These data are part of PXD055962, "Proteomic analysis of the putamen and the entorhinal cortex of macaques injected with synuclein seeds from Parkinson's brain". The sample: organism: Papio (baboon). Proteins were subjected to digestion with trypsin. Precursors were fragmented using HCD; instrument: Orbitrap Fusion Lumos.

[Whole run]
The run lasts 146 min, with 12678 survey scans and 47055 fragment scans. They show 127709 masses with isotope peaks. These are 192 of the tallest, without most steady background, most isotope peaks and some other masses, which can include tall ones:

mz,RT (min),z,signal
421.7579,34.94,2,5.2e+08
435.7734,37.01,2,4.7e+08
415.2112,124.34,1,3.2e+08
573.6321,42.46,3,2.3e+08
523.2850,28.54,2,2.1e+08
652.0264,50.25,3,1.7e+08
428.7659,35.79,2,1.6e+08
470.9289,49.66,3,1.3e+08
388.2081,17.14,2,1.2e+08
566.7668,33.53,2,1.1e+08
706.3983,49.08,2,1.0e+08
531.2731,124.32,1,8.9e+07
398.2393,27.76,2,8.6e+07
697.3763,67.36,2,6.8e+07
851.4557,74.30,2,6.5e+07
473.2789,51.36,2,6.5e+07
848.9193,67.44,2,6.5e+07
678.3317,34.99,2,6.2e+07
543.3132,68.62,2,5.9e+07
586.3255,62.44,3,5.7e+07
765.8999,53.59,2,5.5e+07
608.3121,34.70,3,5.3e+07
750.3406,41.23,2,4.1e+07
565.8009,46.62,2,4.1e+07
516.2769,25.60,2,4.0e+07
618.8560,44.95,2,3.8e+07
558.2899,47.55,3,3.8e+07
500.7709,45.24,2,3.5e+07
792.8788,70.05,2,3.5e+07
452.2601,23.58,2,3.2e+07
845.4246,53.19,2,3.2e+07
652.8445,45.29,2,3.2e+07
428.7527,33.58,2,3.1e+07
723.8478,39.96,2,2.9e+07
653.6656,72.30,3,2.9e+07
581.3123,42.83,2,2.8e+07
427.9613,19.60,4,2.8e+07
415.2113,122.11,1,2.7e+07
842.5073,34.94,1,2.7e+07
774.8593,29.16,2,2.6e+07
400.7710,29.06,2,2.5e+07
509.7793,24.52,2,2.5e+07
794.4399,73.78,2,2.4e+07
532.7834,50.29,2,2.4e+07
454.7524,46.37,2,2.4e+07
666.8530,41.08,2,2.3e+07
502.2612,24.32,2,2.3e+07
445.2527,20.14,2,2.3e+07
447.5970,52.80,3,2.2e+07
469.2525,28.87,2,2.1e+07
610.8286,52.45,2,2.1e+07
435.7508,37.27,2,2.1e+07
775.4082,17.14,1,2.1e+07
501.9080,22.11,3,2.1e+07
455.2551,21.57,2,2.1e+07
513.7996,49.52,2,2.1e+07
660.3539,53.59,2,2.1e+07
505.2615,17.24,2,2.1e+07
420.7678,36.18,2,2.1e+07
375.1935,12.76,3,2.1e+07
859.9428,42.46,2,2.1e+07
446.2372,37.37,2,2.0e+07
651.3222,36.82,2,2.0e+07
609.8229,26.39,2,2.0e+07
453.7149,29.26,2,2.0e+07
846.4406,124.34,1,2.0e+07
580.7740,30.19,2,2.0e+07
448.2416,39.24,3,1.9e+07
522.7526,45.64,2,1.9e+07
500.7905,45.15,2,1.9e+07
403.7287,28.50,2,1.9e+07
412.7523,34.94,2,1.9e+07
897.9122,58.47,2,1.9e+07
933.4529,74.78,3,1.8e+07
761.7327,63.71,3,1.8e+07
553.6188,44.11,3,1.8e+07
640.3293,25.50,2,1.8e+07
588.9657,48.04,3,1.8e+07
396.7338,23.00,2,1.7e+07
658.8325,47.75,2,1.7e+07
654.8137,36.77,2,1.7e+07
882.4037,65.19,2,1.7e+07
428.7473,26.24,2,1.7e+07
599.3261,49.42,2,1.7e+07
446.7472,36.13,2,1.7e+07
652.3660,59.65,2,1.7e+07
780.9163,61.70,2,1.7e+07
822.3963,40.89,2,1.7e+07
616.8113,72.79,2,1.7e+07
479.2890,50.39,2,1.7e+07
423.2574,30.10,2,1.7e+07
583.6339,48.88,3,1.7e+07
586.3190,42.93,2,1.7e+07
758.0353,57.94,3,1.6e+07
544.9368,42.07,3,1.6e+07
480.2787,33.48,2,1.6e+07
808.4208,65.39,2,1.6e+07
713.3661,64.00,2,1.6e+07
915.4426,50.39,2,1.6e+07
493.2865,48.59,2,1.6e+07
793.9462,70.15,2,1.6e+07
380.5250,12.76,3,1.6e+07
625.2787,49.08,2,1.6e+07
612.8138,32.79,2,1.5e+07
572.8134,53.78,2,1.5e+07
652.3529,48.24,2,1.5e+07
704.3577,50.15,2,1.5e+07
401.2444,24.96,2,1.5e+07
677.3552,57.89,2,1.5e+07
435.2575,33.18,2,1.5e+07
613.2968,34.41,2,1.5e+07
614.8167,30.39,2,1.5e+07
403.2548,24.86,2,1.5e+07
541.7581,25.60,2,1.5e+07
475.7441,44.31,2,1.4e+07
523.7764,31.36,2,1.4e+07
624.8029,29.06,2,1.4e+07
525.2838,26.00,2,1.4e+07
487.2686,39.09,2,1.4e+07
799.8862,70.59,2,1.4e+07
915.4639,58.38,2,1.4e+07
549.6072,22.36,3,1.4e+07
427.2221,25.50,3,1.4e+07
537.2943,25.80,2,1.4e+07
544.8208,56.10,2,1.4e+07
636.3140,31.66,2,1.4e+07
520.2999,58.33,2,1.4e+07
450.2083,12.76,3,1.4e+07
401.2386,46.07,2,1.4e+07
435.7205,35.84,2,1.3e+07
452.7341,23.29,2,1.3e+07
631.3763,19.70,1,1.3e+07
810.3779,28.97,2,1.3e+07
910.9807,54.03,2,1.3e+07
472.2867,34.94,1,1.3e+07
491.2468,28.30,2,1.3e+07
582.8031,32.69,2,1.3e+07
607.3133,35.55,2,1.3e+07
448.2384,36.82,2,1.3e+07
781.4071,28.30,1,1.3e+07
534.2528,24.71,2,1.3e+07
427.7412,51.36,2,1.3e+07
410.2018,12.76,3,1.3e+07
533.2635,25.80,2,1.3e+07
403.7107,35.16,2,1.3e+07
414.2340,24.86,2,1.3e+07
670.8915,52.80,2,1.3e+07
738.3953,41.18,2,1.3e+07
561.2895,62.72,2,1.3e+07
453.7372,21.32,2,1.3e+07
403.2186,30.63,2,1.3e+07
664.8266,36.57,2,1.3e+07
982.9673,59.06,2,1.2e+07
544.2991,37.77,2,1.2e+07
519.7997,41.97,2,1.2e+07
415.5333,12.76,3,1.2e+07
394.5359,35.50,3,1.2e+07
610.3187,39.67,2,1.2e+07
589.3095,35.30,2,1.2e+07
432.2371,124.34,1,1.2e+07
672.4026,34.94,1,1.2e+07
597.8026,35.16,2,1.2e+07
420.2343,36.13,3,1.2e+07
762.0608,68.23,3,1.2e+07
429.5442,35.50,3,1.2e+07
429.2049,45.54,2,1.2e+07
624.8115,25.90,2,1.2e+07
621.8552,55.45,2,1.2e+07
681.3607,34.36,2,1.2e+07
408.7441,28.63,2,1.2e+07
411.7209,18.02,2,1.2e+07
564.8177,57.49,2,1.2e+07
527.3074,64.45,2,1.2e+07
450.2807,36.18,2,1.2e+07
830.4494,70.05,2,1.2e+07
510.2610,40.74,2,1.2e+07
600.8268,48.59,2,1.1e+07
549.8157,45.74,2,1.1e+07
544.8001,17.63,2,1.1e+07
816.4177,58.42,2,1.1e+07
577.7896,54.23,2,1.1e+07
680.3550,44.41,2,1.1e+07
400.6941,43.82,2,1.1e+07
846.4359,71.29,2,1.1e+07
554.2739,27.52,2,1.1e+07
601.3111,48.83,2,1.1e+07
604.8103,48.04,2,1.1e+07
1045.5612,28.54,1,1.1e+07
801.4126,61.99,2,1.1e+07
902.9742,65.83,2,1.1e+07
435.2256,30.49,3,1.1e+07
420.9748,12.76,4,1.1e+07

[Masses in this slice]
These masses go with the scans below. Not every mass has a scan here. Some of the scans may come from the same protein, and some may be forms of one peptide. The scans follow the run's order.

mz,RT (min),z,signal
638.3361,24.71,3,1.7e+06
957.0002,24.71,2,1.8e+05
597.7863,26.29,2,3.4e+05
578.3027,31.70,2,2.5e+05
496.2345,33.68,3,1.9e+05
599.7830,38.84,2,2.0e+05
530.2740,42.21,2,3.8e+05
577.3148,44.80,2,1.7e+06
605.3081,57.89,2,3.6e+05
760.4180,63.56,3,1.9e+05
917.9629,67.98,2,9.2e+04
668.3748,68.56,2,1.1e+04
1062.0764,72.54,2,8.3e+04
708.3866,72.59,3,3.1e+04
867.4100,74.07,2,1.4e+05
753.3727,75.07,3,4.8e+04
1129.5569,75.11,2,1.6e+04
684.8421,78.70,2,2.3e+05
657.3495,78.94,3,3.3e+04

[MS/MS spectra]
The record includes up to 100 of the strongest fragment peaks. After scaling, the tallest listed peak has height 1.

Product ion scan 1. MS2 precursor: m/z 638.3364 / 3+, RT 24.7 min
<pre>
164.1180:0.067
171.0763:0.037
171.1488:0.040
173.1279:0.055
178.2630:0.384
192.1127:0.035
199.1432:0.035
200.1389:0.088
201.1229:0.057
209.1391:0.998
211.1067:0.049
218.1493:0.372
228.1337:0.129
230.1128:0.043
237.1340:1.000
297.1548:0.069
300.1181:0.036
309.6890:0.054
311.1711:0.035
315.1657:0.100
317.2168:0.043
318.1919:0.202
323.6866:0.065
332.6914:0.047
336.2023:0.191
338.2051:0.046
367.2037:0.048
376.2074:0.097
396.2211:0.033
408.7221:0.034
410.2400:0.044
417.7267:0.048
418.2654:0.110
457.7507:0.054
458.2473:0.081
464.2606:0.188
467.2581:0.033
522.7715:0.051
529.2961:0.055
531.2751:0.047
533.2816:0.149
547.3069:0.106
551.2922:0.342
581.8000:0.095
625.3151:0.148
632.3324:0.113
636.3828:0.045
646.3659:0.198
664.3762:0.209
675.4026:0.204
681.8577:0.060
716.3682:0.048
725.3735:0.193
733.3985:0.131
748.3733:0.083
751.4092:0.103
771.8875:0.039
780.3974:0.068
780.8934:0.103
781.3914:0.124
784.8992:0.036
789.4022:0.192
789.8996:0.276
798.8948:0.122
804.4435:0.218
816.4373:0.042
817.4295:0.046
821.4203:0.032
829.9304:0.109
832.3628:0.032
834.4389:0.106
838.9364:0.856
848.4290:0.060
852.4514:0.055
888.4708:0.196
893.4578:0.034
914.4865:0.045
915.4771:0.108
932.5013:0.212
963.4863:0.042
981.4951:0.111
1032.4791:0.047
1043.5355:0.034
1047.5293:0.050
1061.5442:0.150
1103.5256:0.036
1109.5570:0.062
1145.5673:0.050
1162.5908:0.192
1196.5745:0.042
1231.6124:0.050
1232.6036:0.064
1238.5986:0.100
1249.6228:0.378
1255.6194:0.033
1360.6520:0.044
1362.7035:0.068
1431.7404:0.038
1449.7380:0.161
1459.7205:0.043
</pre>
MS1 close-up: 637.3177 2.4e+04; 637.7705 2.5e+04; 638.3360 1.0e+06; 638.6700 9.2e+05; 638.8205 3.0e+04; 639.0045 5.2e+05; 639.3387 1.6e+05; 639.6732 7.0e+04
What each peak is: 218.1493 y2 +AK, 317.2168 y3 +V, 418.2654 y4 +T, 547.3069 y5 +E, 675.4026 y6 +K, 338.2051 y6^2, 804.4435 y7 +E, 932.5013 y8 +Q, 1061.5442 y9 +E, 531.2751 y9^2, 1162.5908 y10 +T, 581.8000 y10^2, 1249.6228 y11 +S, 625.3151 y11^2, 1362.7035 y12 +I, 681.8577 y12^2, 1449.7380 y13 +S, 725.3735 y13^2, 789.4022 y14^2 +Q, 838.9364 y15^2 +V, 888.4708 y16^2 +V, 237.1340 b2 +HV, 336.2023 b3 +V, 464.2606 b4 +Q, 551.2922 b5 +S, 664.3762 b6 +I, 332.6914 b6^2, 751.4092 b7 +S, 376.2074 b7^2, 852.4514 b8 +T, 981.4951 b9 +E, 1109.5570 b10 +Q, 1238.5986 b11 +E, 748.3733 b13^2 +KE, 798.8948 b14^2 +T, 848.4290 b15^2 +V, 200.1389 y2-H2O, 201.1229 y2-NH3, 529.2961 y5-H2O, 914.4865 y8-H2O, 915.4771 y8-NH3, 457.7507 y8-H2O^2, 1043.5355 y9-H2O, 1145.5673 y10-NH3, 1231.6124 y11-H2O, 1232.6036 y11-NH3, 1431.7404 y13-H2O, 716.3682 y13-H2O^2, 780.3974 y14-H2O^2, 780.8934 y14-NH3^2, 829.9304 y15-H2O^2, 318.1919 b3-H2O, 533.2816 b5-H2O, 646.3659 b6-H2O, 323.6866 b6-H2O^2, 733.3985 b7-H2O, 367.2037 b7-H2O^2, 834.4389 b8-H2O, 417.7267 b8-H2O^2, 963.4863 b9-H2O, 209.1391 a2, 636.3828 a6, 632.3324 precursor-H2O^3, 171.1488 internal VV-CO, 199.1432 internal VV, 228.1337 internal VQ, 297.1548 internal VQS-H2O, 315.1657 internal VQS, 781.3914 y14-NH3^2 M+1, 789.8996 y14^2 M+1
Top hit: HVVQSISTEQEKETVAK
Match confidence: 99%
Other possibilities: none in contention

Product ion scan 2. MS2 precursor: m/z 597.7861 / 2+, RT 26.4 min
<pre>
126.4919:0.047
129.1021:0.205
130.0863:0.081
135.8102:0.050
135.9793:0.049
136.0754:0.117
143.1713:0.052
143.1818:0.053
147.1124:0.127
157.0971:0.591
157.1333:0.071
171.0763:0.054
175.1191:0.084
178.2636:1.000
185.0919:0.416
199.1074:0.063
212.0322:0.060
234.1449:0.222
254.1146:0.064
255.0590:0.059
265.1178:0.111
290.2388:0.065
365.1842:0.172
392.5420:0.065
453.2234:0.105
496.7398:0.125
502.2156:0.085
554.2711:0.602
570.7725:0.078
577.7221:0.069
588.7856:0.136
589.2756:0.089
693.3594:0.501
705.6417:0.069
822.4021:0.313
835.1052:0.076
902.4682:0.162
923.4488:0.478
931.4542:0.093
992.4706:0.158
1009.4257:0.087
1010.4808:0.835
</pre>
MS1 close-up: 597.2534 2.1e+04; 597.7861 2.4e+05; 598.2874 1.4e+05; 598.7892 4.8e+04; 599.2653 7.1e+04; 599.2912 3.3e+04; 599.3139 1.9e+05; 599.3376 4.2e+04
What each peak is: 147.1124 y1 +K, 234.1449 y2 +S, 365.1842 y3 +M, 693.3594 y6 +SQL, 822.4021 y7 +E, 923.4488 y8 +T, 1010.4808 y9 +S, 554.2711 y10^2 +P, 185.0919 b2 +SP, 502.2156 b5 +STE, 129.1021 y1-H2O, 130.0863 y1-NH3, 453.2234 y8-H2O^2, 992.4706 y9-H2O, 496.7398 y9-H2O^2, 254.1146 b3-H2O, 157.0971 a2, 588.7856 precursor-H2O^2, 589.2756 precursor-NH3^2
Top hit: SPSTESQLMSK
Match confidence: 99%
Other possibilities: none in contention

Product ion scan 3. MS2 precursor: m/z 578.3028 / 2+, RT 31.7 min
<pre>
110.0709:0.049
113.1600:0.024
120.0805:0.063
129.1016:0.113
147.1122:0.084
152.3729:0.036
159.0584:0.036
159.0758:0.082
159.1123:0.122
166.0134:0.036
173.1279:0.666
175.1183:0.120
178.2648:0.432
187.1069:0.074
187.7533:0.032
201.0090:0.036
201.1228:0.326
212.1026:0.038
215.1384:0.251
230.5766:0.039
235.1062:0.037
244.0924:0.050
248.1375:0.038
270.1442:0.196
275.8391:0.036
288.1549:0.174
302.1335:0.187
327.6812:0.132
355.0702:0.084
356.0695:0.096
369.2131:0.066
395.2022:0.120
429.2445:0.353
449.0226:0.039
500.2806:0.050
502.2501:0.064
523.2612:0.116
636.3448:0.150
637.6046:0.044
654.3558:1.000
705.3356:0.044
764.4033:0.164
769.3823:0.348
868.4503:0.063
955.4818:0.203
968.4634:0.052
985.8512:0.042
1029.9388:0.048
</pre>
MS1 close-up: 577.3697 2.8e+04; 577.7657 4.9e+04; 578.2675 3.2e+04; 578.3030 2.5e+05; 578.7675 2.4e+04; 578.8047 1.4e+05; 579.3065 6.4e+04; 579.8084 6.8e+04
What each peak is: 147.1122 y1 +K, 429.2445 y4 +PNA, 500.2806 y5 +A, 654.3558 y7 +PG, 327.6812 y7^2, 769.3823 y8 +D, 868.4503 y9 +V, 955.4818 y10 +S, 201.1228 b2 +SL, 288.1549 b3 +S, 502.2501 b5 +VD, 129.1016 y1-H2O, 270.1442 b3-H2O, 369.2131 b4-H2O, 173.1279 a2, 159.1123 internal SV-CO, 187.1069 internal SV, 212.1026 internal PN, 302.1335 internal SVD
Top hit: SLSVDPGAPNAK
Match confidence: 99%
Other possibilities: none in contention

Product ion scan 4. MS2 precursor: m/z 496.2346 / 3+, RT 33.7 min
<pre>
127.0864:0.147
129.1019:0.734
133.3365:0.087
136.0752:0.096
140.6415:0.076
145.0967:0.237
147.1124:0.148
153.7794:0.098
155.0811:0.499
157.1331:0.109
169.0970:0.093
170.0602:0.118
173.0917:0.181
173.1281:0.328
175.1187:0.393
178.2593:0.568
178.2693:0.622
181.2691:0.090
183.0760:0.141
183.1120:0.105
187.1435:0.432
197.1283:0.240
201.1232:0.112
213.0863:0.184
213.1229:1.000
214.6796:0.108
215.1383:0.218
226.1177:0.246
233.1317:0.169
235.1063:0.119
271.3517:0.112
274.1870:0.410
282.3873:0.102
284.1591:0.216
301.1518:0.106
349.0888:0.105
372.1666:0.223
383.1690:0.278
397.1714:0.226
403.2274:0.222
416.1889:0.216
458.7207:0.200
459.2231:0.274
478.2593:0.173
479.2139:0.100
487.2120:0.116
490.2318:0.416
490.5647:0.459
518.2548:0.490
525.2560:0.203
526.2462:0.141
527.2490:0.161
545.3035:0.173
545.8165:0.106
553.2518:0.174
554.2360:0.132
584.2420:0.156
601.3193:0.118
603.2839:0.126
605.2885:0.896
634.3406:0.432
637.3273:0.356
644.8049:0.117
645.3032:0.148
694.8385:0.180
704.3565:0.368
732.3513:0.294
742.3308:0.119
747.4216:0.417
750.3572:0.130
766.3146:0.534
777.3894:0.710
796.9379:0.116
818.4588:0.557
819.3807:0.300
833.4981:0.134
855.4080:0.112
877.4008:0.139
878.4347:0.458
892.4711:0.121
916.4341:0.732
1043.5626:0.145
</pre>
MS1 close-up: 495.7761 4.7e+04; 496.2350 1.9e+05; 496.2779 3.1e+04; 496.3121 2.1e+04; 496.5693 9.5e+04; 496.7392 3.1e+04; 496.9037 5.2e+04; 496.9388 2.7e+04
What each peak is: 175.1187 y1 +R, 274.1870 y2 +V, 403.2274 y3 +E, 518.2548 y4 +D, 605.2885 y5 +S, 704.3565 y6 +V, 819.3807 y7 +D, 916.4341 y8 +P, 458.7207 y8^2, 527.2490 y9^2 +H, 183.0760 b2-NH3, 416.1889 b4-H2O, 553.2518 b5-H2O, 554.2360 b5-NH3, 766.3146 b7-NH3, 383.1690 b7-H2O^2, 490.2318 precursor-H2O^3, 490.5647 precursor-NH3^3, 372.1666 internal SFH
Top hit: QASFHPDVSDEVR
Match confidence: 99%
Other possibilities: none in contention

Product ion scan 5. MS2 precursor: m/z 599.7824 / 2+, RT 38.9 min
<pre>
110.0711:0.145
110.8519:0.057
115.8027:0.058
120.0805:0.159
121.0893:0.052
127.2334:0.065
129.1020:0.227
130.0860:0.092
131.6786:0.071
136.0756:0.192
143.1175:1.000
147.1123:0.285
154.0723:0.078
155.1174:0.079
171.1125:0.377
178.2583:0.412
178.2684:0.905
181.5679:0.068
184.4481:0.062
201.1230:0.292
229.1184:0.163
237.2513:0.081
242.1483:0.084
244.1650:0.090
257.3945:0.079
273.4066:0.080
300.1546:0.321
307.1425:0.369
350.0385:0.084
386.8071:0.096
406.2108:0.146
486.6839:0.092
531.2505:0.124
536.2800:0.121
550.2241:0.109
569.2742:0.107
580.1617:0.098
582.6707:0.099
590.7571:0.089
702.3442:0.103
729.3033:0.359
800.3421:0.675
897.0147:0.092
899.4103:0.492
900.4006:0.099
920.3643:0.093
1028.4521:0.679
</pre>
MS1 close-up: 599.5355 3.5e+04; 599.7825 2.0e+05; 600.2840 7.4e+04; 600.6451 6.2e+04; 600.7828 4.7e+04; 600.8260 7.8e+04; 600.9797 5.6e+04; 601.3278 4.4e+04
What each peak is: 147.1123 y1 +K, 307.1425 y2 +C[Carbamidomethyl], 406.2108 y3 +V, 569.2742 y4 +Y, 729.3033 y5 +C[Carbamidomethyl], 800.3421 y6 +A, 899.4103 y7 +V, 1028.4521 y8 +E, 171.1125 b2 +AV, 300.1546 b3 +E, 129.1020 y1-H2O, 130.0860 y1-NH3, 143.1175 a2, 201.1230 internal VE-CO, 229.1184 internal VE, 136.0756 immonium Y
Top hit: AVEVAC[Carbamidomethyl]YVC[Carbamidomethyl]K
Match confidence: 99%
Other possibilities: none in contention

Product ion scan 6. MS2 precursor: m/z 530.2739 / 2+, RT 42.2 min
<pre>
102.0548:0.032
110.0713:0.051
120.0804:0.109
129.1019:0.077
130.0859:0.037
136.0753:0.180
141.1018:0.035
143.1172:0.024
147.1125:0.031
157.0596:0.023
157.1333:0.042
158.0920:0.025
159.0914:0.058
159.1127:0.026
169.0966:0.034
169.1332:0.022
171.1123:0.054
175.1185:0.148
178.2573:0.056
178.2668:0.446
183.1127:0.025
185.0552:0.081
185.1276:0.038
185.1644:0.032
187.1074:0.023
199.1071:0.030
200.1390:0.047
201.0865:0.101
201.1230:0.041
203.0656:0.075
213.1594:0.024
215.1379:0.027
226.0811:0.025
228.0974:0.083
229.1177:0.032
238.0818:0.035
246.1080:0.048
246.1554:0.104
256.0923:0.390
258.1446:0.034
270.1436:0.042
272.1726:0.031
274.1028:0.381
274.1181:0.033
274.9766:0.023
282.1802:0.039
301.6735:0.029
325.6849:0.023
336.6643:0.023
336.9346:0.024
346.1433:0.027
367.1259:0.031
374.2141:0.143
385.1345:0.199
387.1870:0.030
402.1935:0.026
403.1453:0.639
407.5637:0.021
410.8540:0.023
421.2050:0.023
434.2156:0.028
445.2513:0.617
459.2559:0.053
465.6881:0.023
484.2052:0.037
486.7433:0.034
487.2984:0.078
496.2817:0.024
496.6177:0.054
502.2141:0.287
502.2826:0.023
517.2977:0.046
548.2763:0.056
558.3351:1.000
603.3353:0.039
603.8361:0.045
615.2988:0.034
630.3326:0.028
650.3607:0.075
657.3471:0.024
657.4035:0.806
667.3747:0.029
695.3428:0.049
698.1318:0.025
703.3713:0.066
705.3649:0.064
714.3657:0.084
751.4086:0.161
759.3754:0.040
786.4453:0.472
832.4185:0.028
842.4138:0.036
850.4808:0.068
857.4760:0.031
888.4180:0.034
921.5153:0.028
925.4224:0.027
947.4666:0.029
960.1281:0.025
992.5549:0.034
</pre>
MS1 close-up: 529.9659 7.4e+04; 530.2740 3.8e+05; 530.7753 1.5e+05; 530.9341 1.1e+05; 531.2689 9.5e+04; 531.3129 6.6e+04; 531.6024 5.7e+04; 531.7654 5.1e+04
What each peak is: 175.1185 y1 +R, 246.1554 y2 +A, 374.2141 y3 +Q, 445.2513 y4 +A, 558.3351 y5 +I, 657.4035 y6 +V, 786.4453 y7 +E, 857.4760 y8 +A, 203.0656 b2 +[Formyl]-SS, 274.1028 b3 +A, 403.1453 b4 +E, 502.2141 b5 +V, 615.2988 b6 +I, 158.0920 y1-NH3, 185.0552 b2-H2O, 256.0923 b3-H2O, 385.1345 b4-H2O, 484.2052 b5-H2O, 246.1080 a3, 157.1333 internal IA-CO, 185.1276 internal IA, 185.1644 internal VI-CO, 201.0865 internal AE, 201.1230 internal EV-CO, 213.1594 internal VI, 229.1177 internal EV, 387.1870 internal SAEV, 102.0548 immonium E
Top hit: [Formyl]-SSAEVIAQAR
Match confidence: 80%
Other possibilities: S[Formyl]SAEVIAQAR (5%); SS[Formyl]AEVIAQAR (5%)

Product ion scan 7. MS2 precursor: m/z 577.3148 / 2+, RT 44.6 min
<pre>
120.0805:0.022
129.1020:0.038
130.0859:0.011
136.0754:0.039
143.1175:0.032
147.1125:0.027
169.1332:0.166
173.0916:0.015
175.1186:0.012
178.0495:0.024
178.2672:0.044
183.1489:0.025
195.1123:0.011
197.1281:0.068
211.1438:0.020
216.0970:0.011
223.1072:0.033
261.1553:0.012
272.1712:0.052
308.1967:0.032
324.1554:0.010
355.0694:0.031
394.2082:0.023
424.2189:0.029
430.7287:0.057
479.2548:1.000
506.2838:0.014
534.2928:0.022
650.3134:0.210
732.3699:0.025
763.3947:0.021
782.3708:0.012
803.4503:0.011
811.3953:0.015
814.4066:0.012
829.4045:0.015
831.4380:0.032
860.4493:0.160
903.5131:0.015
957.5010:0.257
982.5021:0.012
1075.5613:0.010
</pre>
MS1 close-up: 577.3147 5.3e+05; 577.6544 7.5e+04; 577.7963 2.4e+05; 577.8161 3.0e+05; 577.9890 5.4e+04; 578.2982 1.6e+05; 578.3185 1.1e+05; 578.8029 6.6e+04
What each peak is: 147.1125 y1 +K, 261.1553 y3 +GG, 424.2189 y4 +Y, 650.3134 y6 +PE, 763.3947 y7 +I, 860.4493 y8 +P, 430.7287 y8^2, 957.5010 y9 +P, 479.2548 y9^2, 197.1281 b2 +PV, 129.1020 y1-H2O, 130.0859 y1-NH3, 169.1332 a2, 183.1489 internal PI-CO, 195.1123 internal PP, 211.1438 internal PI, 308.1967 internal PPI, 534.2928 internal PPIPE, 136.0754 immonium Y
Top hit: PVPPIPEYGGK
Match confidence: 99%
Other possibilities: none in contention

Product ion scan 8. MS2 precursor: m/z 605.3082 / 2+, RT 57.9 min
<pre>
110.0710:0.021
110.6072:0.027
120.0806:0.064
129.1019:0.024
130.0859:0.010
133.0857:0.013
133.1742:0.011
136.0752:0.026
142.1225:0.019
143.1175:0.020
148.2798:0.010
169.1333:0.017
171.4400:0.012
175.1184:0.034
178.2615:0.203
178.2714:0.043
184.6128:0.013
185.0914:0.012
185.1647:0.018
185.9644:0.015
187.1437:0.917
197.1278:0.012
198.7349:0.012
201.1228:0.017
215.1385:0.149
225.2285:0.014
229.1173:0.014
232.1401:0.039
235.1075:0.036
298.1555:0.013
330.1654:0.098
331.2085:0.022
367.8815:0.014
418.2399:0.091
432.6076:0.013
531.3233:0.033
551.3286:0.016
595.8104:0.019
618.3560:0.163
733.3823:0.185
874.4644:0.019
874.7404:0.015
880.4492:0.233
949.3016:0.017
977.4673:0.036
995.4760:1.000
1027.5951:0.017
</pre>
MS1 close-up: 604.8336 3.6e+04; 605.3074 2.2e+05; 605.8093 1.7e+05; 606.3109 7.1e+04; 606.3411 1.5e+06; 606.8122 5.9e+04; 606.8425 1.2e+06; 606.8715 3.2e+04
What each peak is: 175.1184 y1 +R, 232.1401 y2 +G, 331.2085 y3 +V, 418.2399 y4 +S, 531.3233 y5 +L, 618.3560 y6 +S, 733.3823 y7 +D, 880.4492 y8 +F, 995.4760 y9 +D, 215.1385 b2 +TI, 330.1654 b3 +D, 977.4673 y9-H2O, 197.1278 b2-H2O, 187.1437 a2, 201.1228 internal SL, 229.1173 internal ID, 120.0806 immonium F
Top hit: TIDFDSLSVGR
Match confidence: 99%
Other possibilities: none in contention

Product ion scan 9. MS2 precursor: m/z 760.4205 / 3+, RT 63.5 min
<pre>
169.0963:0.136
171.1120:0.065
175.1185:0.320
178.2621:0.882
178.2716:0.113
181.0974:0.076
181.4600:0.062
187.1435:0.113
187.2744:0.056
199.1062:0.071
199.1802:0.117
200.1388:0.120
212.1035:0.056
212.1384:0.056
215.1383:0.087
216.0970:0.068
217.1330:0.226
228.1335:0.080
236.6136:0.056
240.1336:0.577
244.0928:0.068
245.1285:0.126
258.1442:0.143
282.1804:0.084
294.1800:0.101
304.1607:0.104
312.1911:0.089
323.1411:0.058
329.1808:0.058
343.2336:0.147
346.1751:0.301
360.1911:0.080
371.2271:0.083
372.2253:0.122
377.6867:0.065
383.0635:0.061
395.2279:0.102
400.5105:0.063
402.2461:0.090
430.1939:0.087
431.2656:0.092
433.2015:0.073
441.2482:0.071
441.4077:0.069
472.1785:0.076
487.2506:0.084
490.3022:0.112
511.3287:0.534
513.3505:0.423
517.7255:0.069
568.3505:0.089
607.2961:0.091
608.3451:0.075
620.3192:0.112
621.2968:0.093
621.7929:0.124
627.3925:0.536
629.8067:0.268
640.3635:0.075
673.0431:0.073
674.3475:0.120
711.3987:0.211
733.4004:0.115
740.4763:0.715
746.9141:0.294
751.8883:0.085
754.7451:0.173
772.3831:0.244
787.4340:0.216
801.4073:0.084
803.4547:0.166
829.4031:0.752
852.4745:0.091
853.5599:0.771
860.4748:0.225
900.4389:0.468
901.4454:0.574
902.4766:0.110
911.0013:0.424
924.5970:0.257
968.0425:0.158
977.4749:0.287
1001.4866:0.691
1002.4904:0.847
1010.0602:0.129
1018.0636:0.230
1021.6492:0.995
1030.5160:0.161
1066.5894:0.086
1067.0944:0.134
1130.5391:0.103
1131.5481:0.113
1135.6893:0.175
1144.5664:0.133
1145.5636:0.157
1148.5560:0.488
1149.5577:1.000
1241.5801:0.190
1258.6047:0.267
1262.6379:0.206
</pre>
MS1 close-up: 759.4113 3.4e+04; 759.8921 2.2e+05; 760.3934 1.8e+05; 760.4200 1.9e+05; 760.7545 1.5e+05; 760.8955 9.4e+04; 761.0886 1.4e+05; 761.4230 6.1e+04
What each peak is: 175.1185 y1 +R, 513.3505 y4 +PIK, 627.3925 y5 +N, 740.4763 y6 +L, 853.5599 y7 +L, 924.5970 y8 +A, 1021.6492 y9 +P, 511.3287 y9^2, 1135.6893 y10 +N, 568.3505 y10^2, 746.9141 y13^2 +NEN, 803.4547 y14^2 +I, 860.4748 y15^2 +N, 911.0013 y16^2 +T, 1018.0636 y18^2 +TL, 1066.5894 y19^2 +P, 711.3987 y19^3, 245.1285 b2 +FP, 346.1751 b3 +T, 674.3475 b6 +LTN, 787.4340 b7 +I, 1030.5160 b9 +NE, 1144.5664 b10 +N, 1258.6047 b11 +N, 200.1388 y3-NH3^2, 441.2482 b4-H2O, 1241.5801 b11-NH3, 217.1330 a2, 754.7451 precursor-NH3^3, 282.1804 internal PAL, 294.1800 internal PTL-H2O, 312.1911 internal PTL, 329.1808 internal LTN, 472.1785 internal NENN, 640.3635 internal PTLTNI, 1067.0944 y19^2 M+1, 1145.5636 b10 M+1
Top hit: FPTLTNINENNPALLNPIKR
Match confidence: 99%
Other possibilities: none in contention
Apparently also in the isolation window: GSLLFTAGPLEEER [z=2] - 258.1442 b3, 304.1607 y2, 371.2271 b4, 433.2015 y3, 772.3831 y6, 829.4031 y7, 900.4389 y8, 1001.4866 y9, 1148.5560 y10

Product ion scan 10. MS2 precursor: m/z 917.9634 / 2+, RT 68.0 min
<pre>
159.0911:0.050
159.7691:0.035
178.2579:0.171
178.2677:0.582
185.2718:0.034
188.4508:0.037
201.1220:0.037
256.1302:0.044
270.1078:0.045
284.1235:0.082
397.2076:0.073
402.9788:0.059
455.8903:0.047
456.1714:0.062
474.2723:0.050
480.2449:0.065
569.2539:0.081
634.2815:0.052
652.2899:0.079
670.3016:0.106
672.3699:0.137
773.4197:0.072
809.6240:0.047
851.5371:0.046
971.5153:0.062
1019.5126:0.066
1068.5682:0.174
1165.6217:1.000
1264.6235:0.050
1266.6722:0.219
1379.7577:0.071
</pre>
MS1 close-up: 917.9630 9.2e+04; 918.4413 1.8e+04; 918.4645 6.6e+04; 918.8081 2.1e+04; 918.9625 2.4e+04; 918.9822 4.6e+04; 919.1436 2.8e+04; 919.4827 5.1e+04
What each peak is: 672.3699 y5, 773.4197 y6 +T, 971.5153 y8 +PT, 1068.5682 y9 +P, 1165.6217 y10 +P, 1266.6722 y11 +T, 1379.7577 y12 +L, 270.1078 b3 +DGP, 456.1714 b5 +N[Deamidated]A, 569.2539 b6 +L, 670.3016 b7 +T, 652.2899 b7-H2O, 284.1235 internal PN[Deamidated]A, 397.2076 internal PN[Deamidated]AL, 159.0911 immonium W
Top hit: DGPN[Deamidated]ALTPPPTTPEWIK
Match confidence: 95%
Other possibilities: none in contention

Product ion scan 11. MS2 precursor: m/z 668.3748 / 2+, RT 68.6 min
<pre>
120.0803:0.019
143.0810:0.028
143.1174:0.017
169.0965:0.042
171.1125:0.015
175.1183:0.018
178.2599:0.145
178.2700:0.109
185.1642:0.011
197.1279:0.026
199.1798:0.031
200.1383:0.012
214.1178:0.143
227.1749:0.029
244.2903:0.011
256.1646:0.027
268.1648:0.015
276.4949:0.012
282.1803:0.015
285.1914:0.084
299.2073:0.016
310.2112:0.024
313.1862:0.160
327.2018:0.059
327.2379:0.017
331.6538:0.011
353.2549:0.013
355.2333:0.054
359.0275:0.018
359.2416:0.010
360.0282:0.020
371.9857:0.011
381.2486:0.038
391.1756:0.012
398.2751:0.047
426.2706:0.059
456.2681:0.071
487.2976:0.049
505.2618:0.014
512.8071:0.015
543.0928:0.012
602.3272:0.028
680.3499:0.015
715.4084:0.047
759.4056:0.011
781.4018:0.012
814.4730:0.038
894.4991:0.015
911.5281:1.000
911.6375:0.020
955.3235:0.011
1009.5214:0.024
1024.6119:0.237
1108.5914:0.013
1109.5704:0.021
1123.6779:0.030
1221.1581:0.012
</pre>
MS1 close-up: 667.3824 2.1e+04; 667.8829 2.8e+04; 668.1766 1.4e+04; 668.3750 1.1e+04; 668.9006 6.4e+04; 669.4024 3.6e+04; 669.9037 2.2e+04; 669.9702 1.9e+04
What each peak is: 175.1183 y1 +R, 680.3499 y5, 781.4018 y6 +T, 894.4991 y7 +L, 1109.5704 y9 +NT, 227.1749 b2 +LL, 199.1798 a2, 120.0803 immonium F
Top hit: LLNTLTFNMIR
Match confidence: 90%
Other possibilities: none in contention

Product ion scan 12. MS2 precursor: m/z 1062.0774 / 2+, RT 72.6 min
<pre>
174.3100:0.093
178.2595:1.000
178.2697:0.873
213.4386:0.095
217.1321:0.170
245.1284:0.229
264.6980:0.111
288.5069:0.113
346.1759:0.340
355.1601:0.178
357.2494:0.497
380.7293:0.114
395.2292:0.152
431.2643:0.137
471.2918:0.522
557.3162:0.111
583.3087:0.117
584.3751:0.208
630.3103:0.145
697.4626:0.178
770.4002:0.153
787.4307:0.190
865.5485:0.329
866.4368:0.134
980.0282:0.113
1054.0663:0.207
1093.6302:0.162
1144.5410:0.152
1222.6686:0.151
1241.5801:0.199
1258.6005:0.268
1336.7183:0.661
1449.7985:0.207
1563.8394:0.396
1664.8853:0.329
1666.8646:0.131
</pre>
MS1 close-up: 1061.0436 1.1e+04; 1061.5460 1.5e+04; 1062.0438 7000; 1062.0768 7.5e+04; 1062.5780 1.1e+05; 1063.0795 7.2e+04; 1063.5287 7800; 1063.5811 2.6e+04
Relative to scan 9, the neutral mass is about 156.10 Da lighter. Recurring here: that scan's b2, b3, b7 and b11. Shifted by that mass: that scan's y4 to 357.2494 (y3 here), y5 to 471.2918 (y4 here), y6 to 584.3751 (y5 here), y7 to 697.4626 (y6 here), y9 to 865.5485 (y8 here).
What each peak is: 357.2494 y3 +PIK, 471.2918 y4 +N, 584.3751 y5 +L, 697.4626 y6 +L, 865.5485 y8 +PA, 1093.6302 y10 +NN, 1222.6686 y11 +E, 1336.7183 y12 +N, 1449.7985 y13 +I, 1563.8394 y14 +N, 1664.8853 y15 +T, 245.1284 b2 +FP, 346.1759 b3 +T, 787.4307 b7, 1258.6005 b11, 980.0282 y18-NH3^2, 770.4002 b7-NH3, 1241.5801 b11-NH3, 217.1321 a2
Top hit: FPTLTNINENNPALLNPIK
Match confidence: 99%
Other possibilities: none in contention

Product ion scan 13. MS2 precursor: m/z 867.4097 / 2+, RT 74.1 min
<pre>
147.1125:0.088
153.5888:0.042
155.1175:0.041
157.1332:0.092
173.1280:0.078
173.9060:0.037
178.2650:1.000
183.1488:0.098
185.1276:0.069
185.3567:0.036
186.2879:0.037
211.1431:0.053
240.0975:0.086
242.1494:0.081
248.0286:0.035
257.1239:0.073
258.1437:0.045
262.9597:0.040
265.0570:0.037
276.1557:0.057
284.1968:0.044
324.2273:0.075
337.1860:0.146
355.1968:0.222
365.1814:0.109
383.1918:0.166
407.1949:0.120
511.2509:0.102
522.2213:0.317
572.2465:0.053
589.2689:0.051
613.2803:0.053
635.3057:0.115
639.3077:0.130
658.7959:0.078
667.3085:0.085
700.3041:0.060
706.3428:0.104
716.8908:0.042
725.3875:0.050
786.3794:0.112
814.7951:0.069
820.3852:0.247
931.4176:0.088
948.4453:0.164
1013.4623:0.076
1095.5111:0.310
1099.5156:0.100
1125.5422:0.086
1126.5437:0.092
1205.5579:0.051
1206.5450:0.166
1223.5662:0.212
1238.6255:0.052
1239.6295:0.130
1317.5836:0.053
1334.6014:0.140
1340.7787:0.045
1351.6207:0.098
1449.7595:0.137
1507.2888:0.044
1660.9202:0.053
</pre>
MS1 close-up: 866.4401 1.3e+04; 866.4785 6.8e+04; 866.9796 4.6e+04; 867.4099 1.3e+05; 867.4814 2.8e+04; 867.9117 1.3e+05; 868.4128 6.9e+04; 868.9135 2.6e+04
What each peak is: 147.1125 y1 +K, 276.1557 y2 +E, 407.1949 y3 +M, 522.2213 y4 +D, 635.3057 y5 +I, 706.3428 y6 +A, 820.3852 y7 +N, 948.4453 y8 +Q, 1095.5111 y9 +F, 1223.5662 y10 +Q, 1351.6207 y11 +Q, 383.1918 b4, 511.2509 b5 +Q, 639.3077 b6 +Q, 786.3794 b7 +F, 1099.5156 b10 +QNA, 258.1437 y2-H2O, 931.4176 y8-NH3, 1205.5579 y10-H2O, 1206.5450 y10-NH3, 1334.6014 y11-NH3, 667.3085 y11-H2O^2, 365.1814 b4-H2O, 355.1968 a4, 157.1332 internal AI-CO, 185.1276 internal AI, 242.1494 internal IQ, 257.1239 internal QQ
Top hit: [Gln->pyro-Glu]-QASIQQFQNAIDMEK
Match confidence: 99%
Other possibilities: none in contention

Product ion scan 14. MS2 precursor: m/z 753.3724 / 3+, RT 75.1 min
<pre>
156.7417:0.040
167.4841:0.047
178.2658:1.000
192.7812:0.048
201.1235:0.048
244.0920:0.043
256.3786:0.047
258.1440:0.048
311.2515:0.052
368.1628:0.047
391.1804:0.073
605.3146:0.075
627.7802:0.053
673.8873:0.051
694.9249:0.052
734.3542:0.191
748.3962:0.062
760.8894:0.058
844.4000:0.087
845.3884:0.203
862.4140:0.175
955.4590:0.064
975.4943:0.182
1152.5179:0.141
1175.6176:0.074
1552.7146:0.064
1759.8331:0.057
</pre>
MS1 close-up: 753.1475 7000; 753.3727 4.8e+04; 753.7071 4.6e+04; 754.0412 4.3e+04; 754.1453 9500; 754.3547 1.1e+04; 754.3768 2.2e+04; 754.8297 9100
What each peak is: 391.1804 y3 +DEK, 605.3146 y5 +TI, 734.3542 y6 +E, 862.4140 y7 +Q, 975.4943 y8 +I, 1175.6176 y10 +SL, 1759.8331 y14, 258.1440 y2-H2O, 844.4000 y7-H2O, 845.3884 y7-NH3, 1152.5179 b10-H2O, 201.1235 internal SL
Top hit: IGITNYEEYSLIQETIDEK
Match confidence: 90%
Other possibilities: none in contention

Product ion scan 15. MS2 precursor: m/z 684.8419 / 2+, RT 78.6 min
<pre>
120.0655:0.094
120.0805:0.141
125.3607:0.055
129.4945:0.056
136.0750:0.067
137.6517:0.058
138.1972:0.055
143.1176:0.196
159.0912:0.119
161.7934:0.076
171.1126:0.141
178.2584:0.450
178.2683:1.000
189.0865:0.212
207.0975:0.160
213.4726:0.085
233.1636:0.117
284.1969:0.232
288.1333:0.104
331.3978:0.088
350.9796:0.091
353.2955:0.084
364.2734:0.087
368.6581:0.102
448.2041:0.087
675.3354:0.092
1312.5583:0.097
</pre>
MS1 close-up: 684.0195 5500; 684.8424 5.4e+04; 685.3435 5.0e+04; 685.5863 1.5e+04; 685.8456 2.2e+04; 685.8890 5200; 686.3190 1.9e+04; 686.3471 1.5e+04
What each peak is: 120.0655 y1 +T, 207.0975 y2 +S, 171.1126 b2 +GL, 284.1969 b3 +L, 189.0865 y2-H2O, 143.1176 a2, 120.0805 immonium F, 159.0912 immonium W
Top hit: GLLFGTTATWNST
Match confidence: 90%
Other possibilities: none in contention

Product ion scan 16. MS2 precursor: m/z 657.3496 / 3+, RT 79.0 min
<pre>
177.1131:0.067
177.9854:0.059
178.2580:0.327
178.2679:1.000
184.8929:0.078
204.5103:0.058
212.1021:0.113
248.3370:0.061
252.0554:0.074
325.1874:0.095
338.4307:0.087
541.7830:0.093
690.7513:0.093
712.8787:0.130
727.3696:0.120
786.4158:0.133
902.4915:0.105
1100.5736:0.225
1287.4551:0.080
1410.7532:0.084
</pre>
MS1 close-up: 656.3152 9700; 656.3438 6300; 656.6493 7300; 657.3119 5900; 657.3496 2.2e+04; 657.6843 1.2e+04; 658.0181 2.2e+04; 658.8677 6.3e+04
What each peak is: 727.3696 y6, 1100.5736 y9 +PYL, 712.8787 y12^2 +PNL, 786.4158 y13^2 +F, 541.7830 y9-H2O^2, 325.1874 internal PNL
Top hit: LGLDFPNLPYLIDGTH[Carbamidomethyl]K
Match confidence: 30%
Other possibilities: LGLDFPNLPYLID[Carbamidomethyl]GTHK (5%); another sequence or form (65%)

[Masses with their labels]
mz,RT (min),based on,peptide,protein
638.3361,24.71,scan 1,HVVQSISTEQEKETVAK,ATP5PB
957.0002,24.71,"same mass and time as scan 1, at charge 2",HVVQSISTEQEKETVAK,ATP5PB
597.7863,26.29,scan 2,SPSTESQLMSK,ADD2
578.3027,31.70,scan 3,SLSVDPGAPNAK,Talin 2 (A0A096NM98)
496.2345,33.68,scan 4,QASFHPDVSDEVR,Talin 2 (A0A096NM98)
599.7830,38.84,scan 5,AVEVAC[Carbamidomethyl]YVC[Carbamidomethyl]K,MAP2K4
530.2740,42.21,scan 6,[Formyl]-SSAEVIAQAR (site uncertain),DPYSL2
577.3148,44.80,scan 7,PVPPIPEYGGK,ATP5PB
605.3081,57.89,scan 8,TIDFDSLSVGR,DPYSL2
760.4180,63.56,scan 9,FPTLTNINENNPALLNPIKR,ND5
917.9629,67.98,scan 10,DGPN[Deamidated]ALTPPPTTPEWIK,ATP1A1
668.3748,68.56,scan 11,LLNTLTFNMIR,HIBCH
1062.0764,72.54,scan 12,FPTLTNINENNPALLNPIK,ND5
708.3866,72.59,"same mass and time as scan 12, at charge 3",FPTLTNINENNPALLNPIK,ND5
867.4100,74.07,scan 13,[Gln->pyro-Glu]-QASIQQFQNAIDMEK,ATP5PB
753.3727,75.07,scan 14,IGITNYEEYSLIQETIDEK,Talin 2 (A0A096NM98)
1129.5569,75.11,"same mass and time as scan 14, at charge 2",IGITNYEEYSLIQETIDEK,Talin 2 (A0A096NM98)
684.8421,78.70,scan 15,GLLFGTTATWNST,GSTM2
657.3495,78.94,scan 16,LGLDFPNLPYLIDGTH[Carbamidomethyl]K (only a guess),"GSTM2, if the peptide is right"

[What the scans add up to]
- Scans 1, 7 and 13: 3 peptides of ATP synthase subunit b (ATP5PB, A0A096N2L0, Papio anubis). These scans cover residues 43-53, 140-154 and 222-238 of its 256 residues.
- Scans 3, 4 and 14: 3 peptides of Talin 2 (A0A096NM98, Papio anubis). These scans cover residues 121-139, 1323-1334 and 2222-2234 of its 2542 residues.
- Scans 6 and 8: 2 peptides of Dihydropyrimidinase-related protein 2 (DPYSL2, A0A096NZ33, Papio anubis). These scans cover residues 49-59 and 364-373 of its 677 residues.
- Scans 9 and 12: 2 peptides of NADH-ubiquinone oxidoreductase chain 5 (ND5, A0A895G7N8, Papio anubis). These scans cover residues 435-454 of its 601 residues.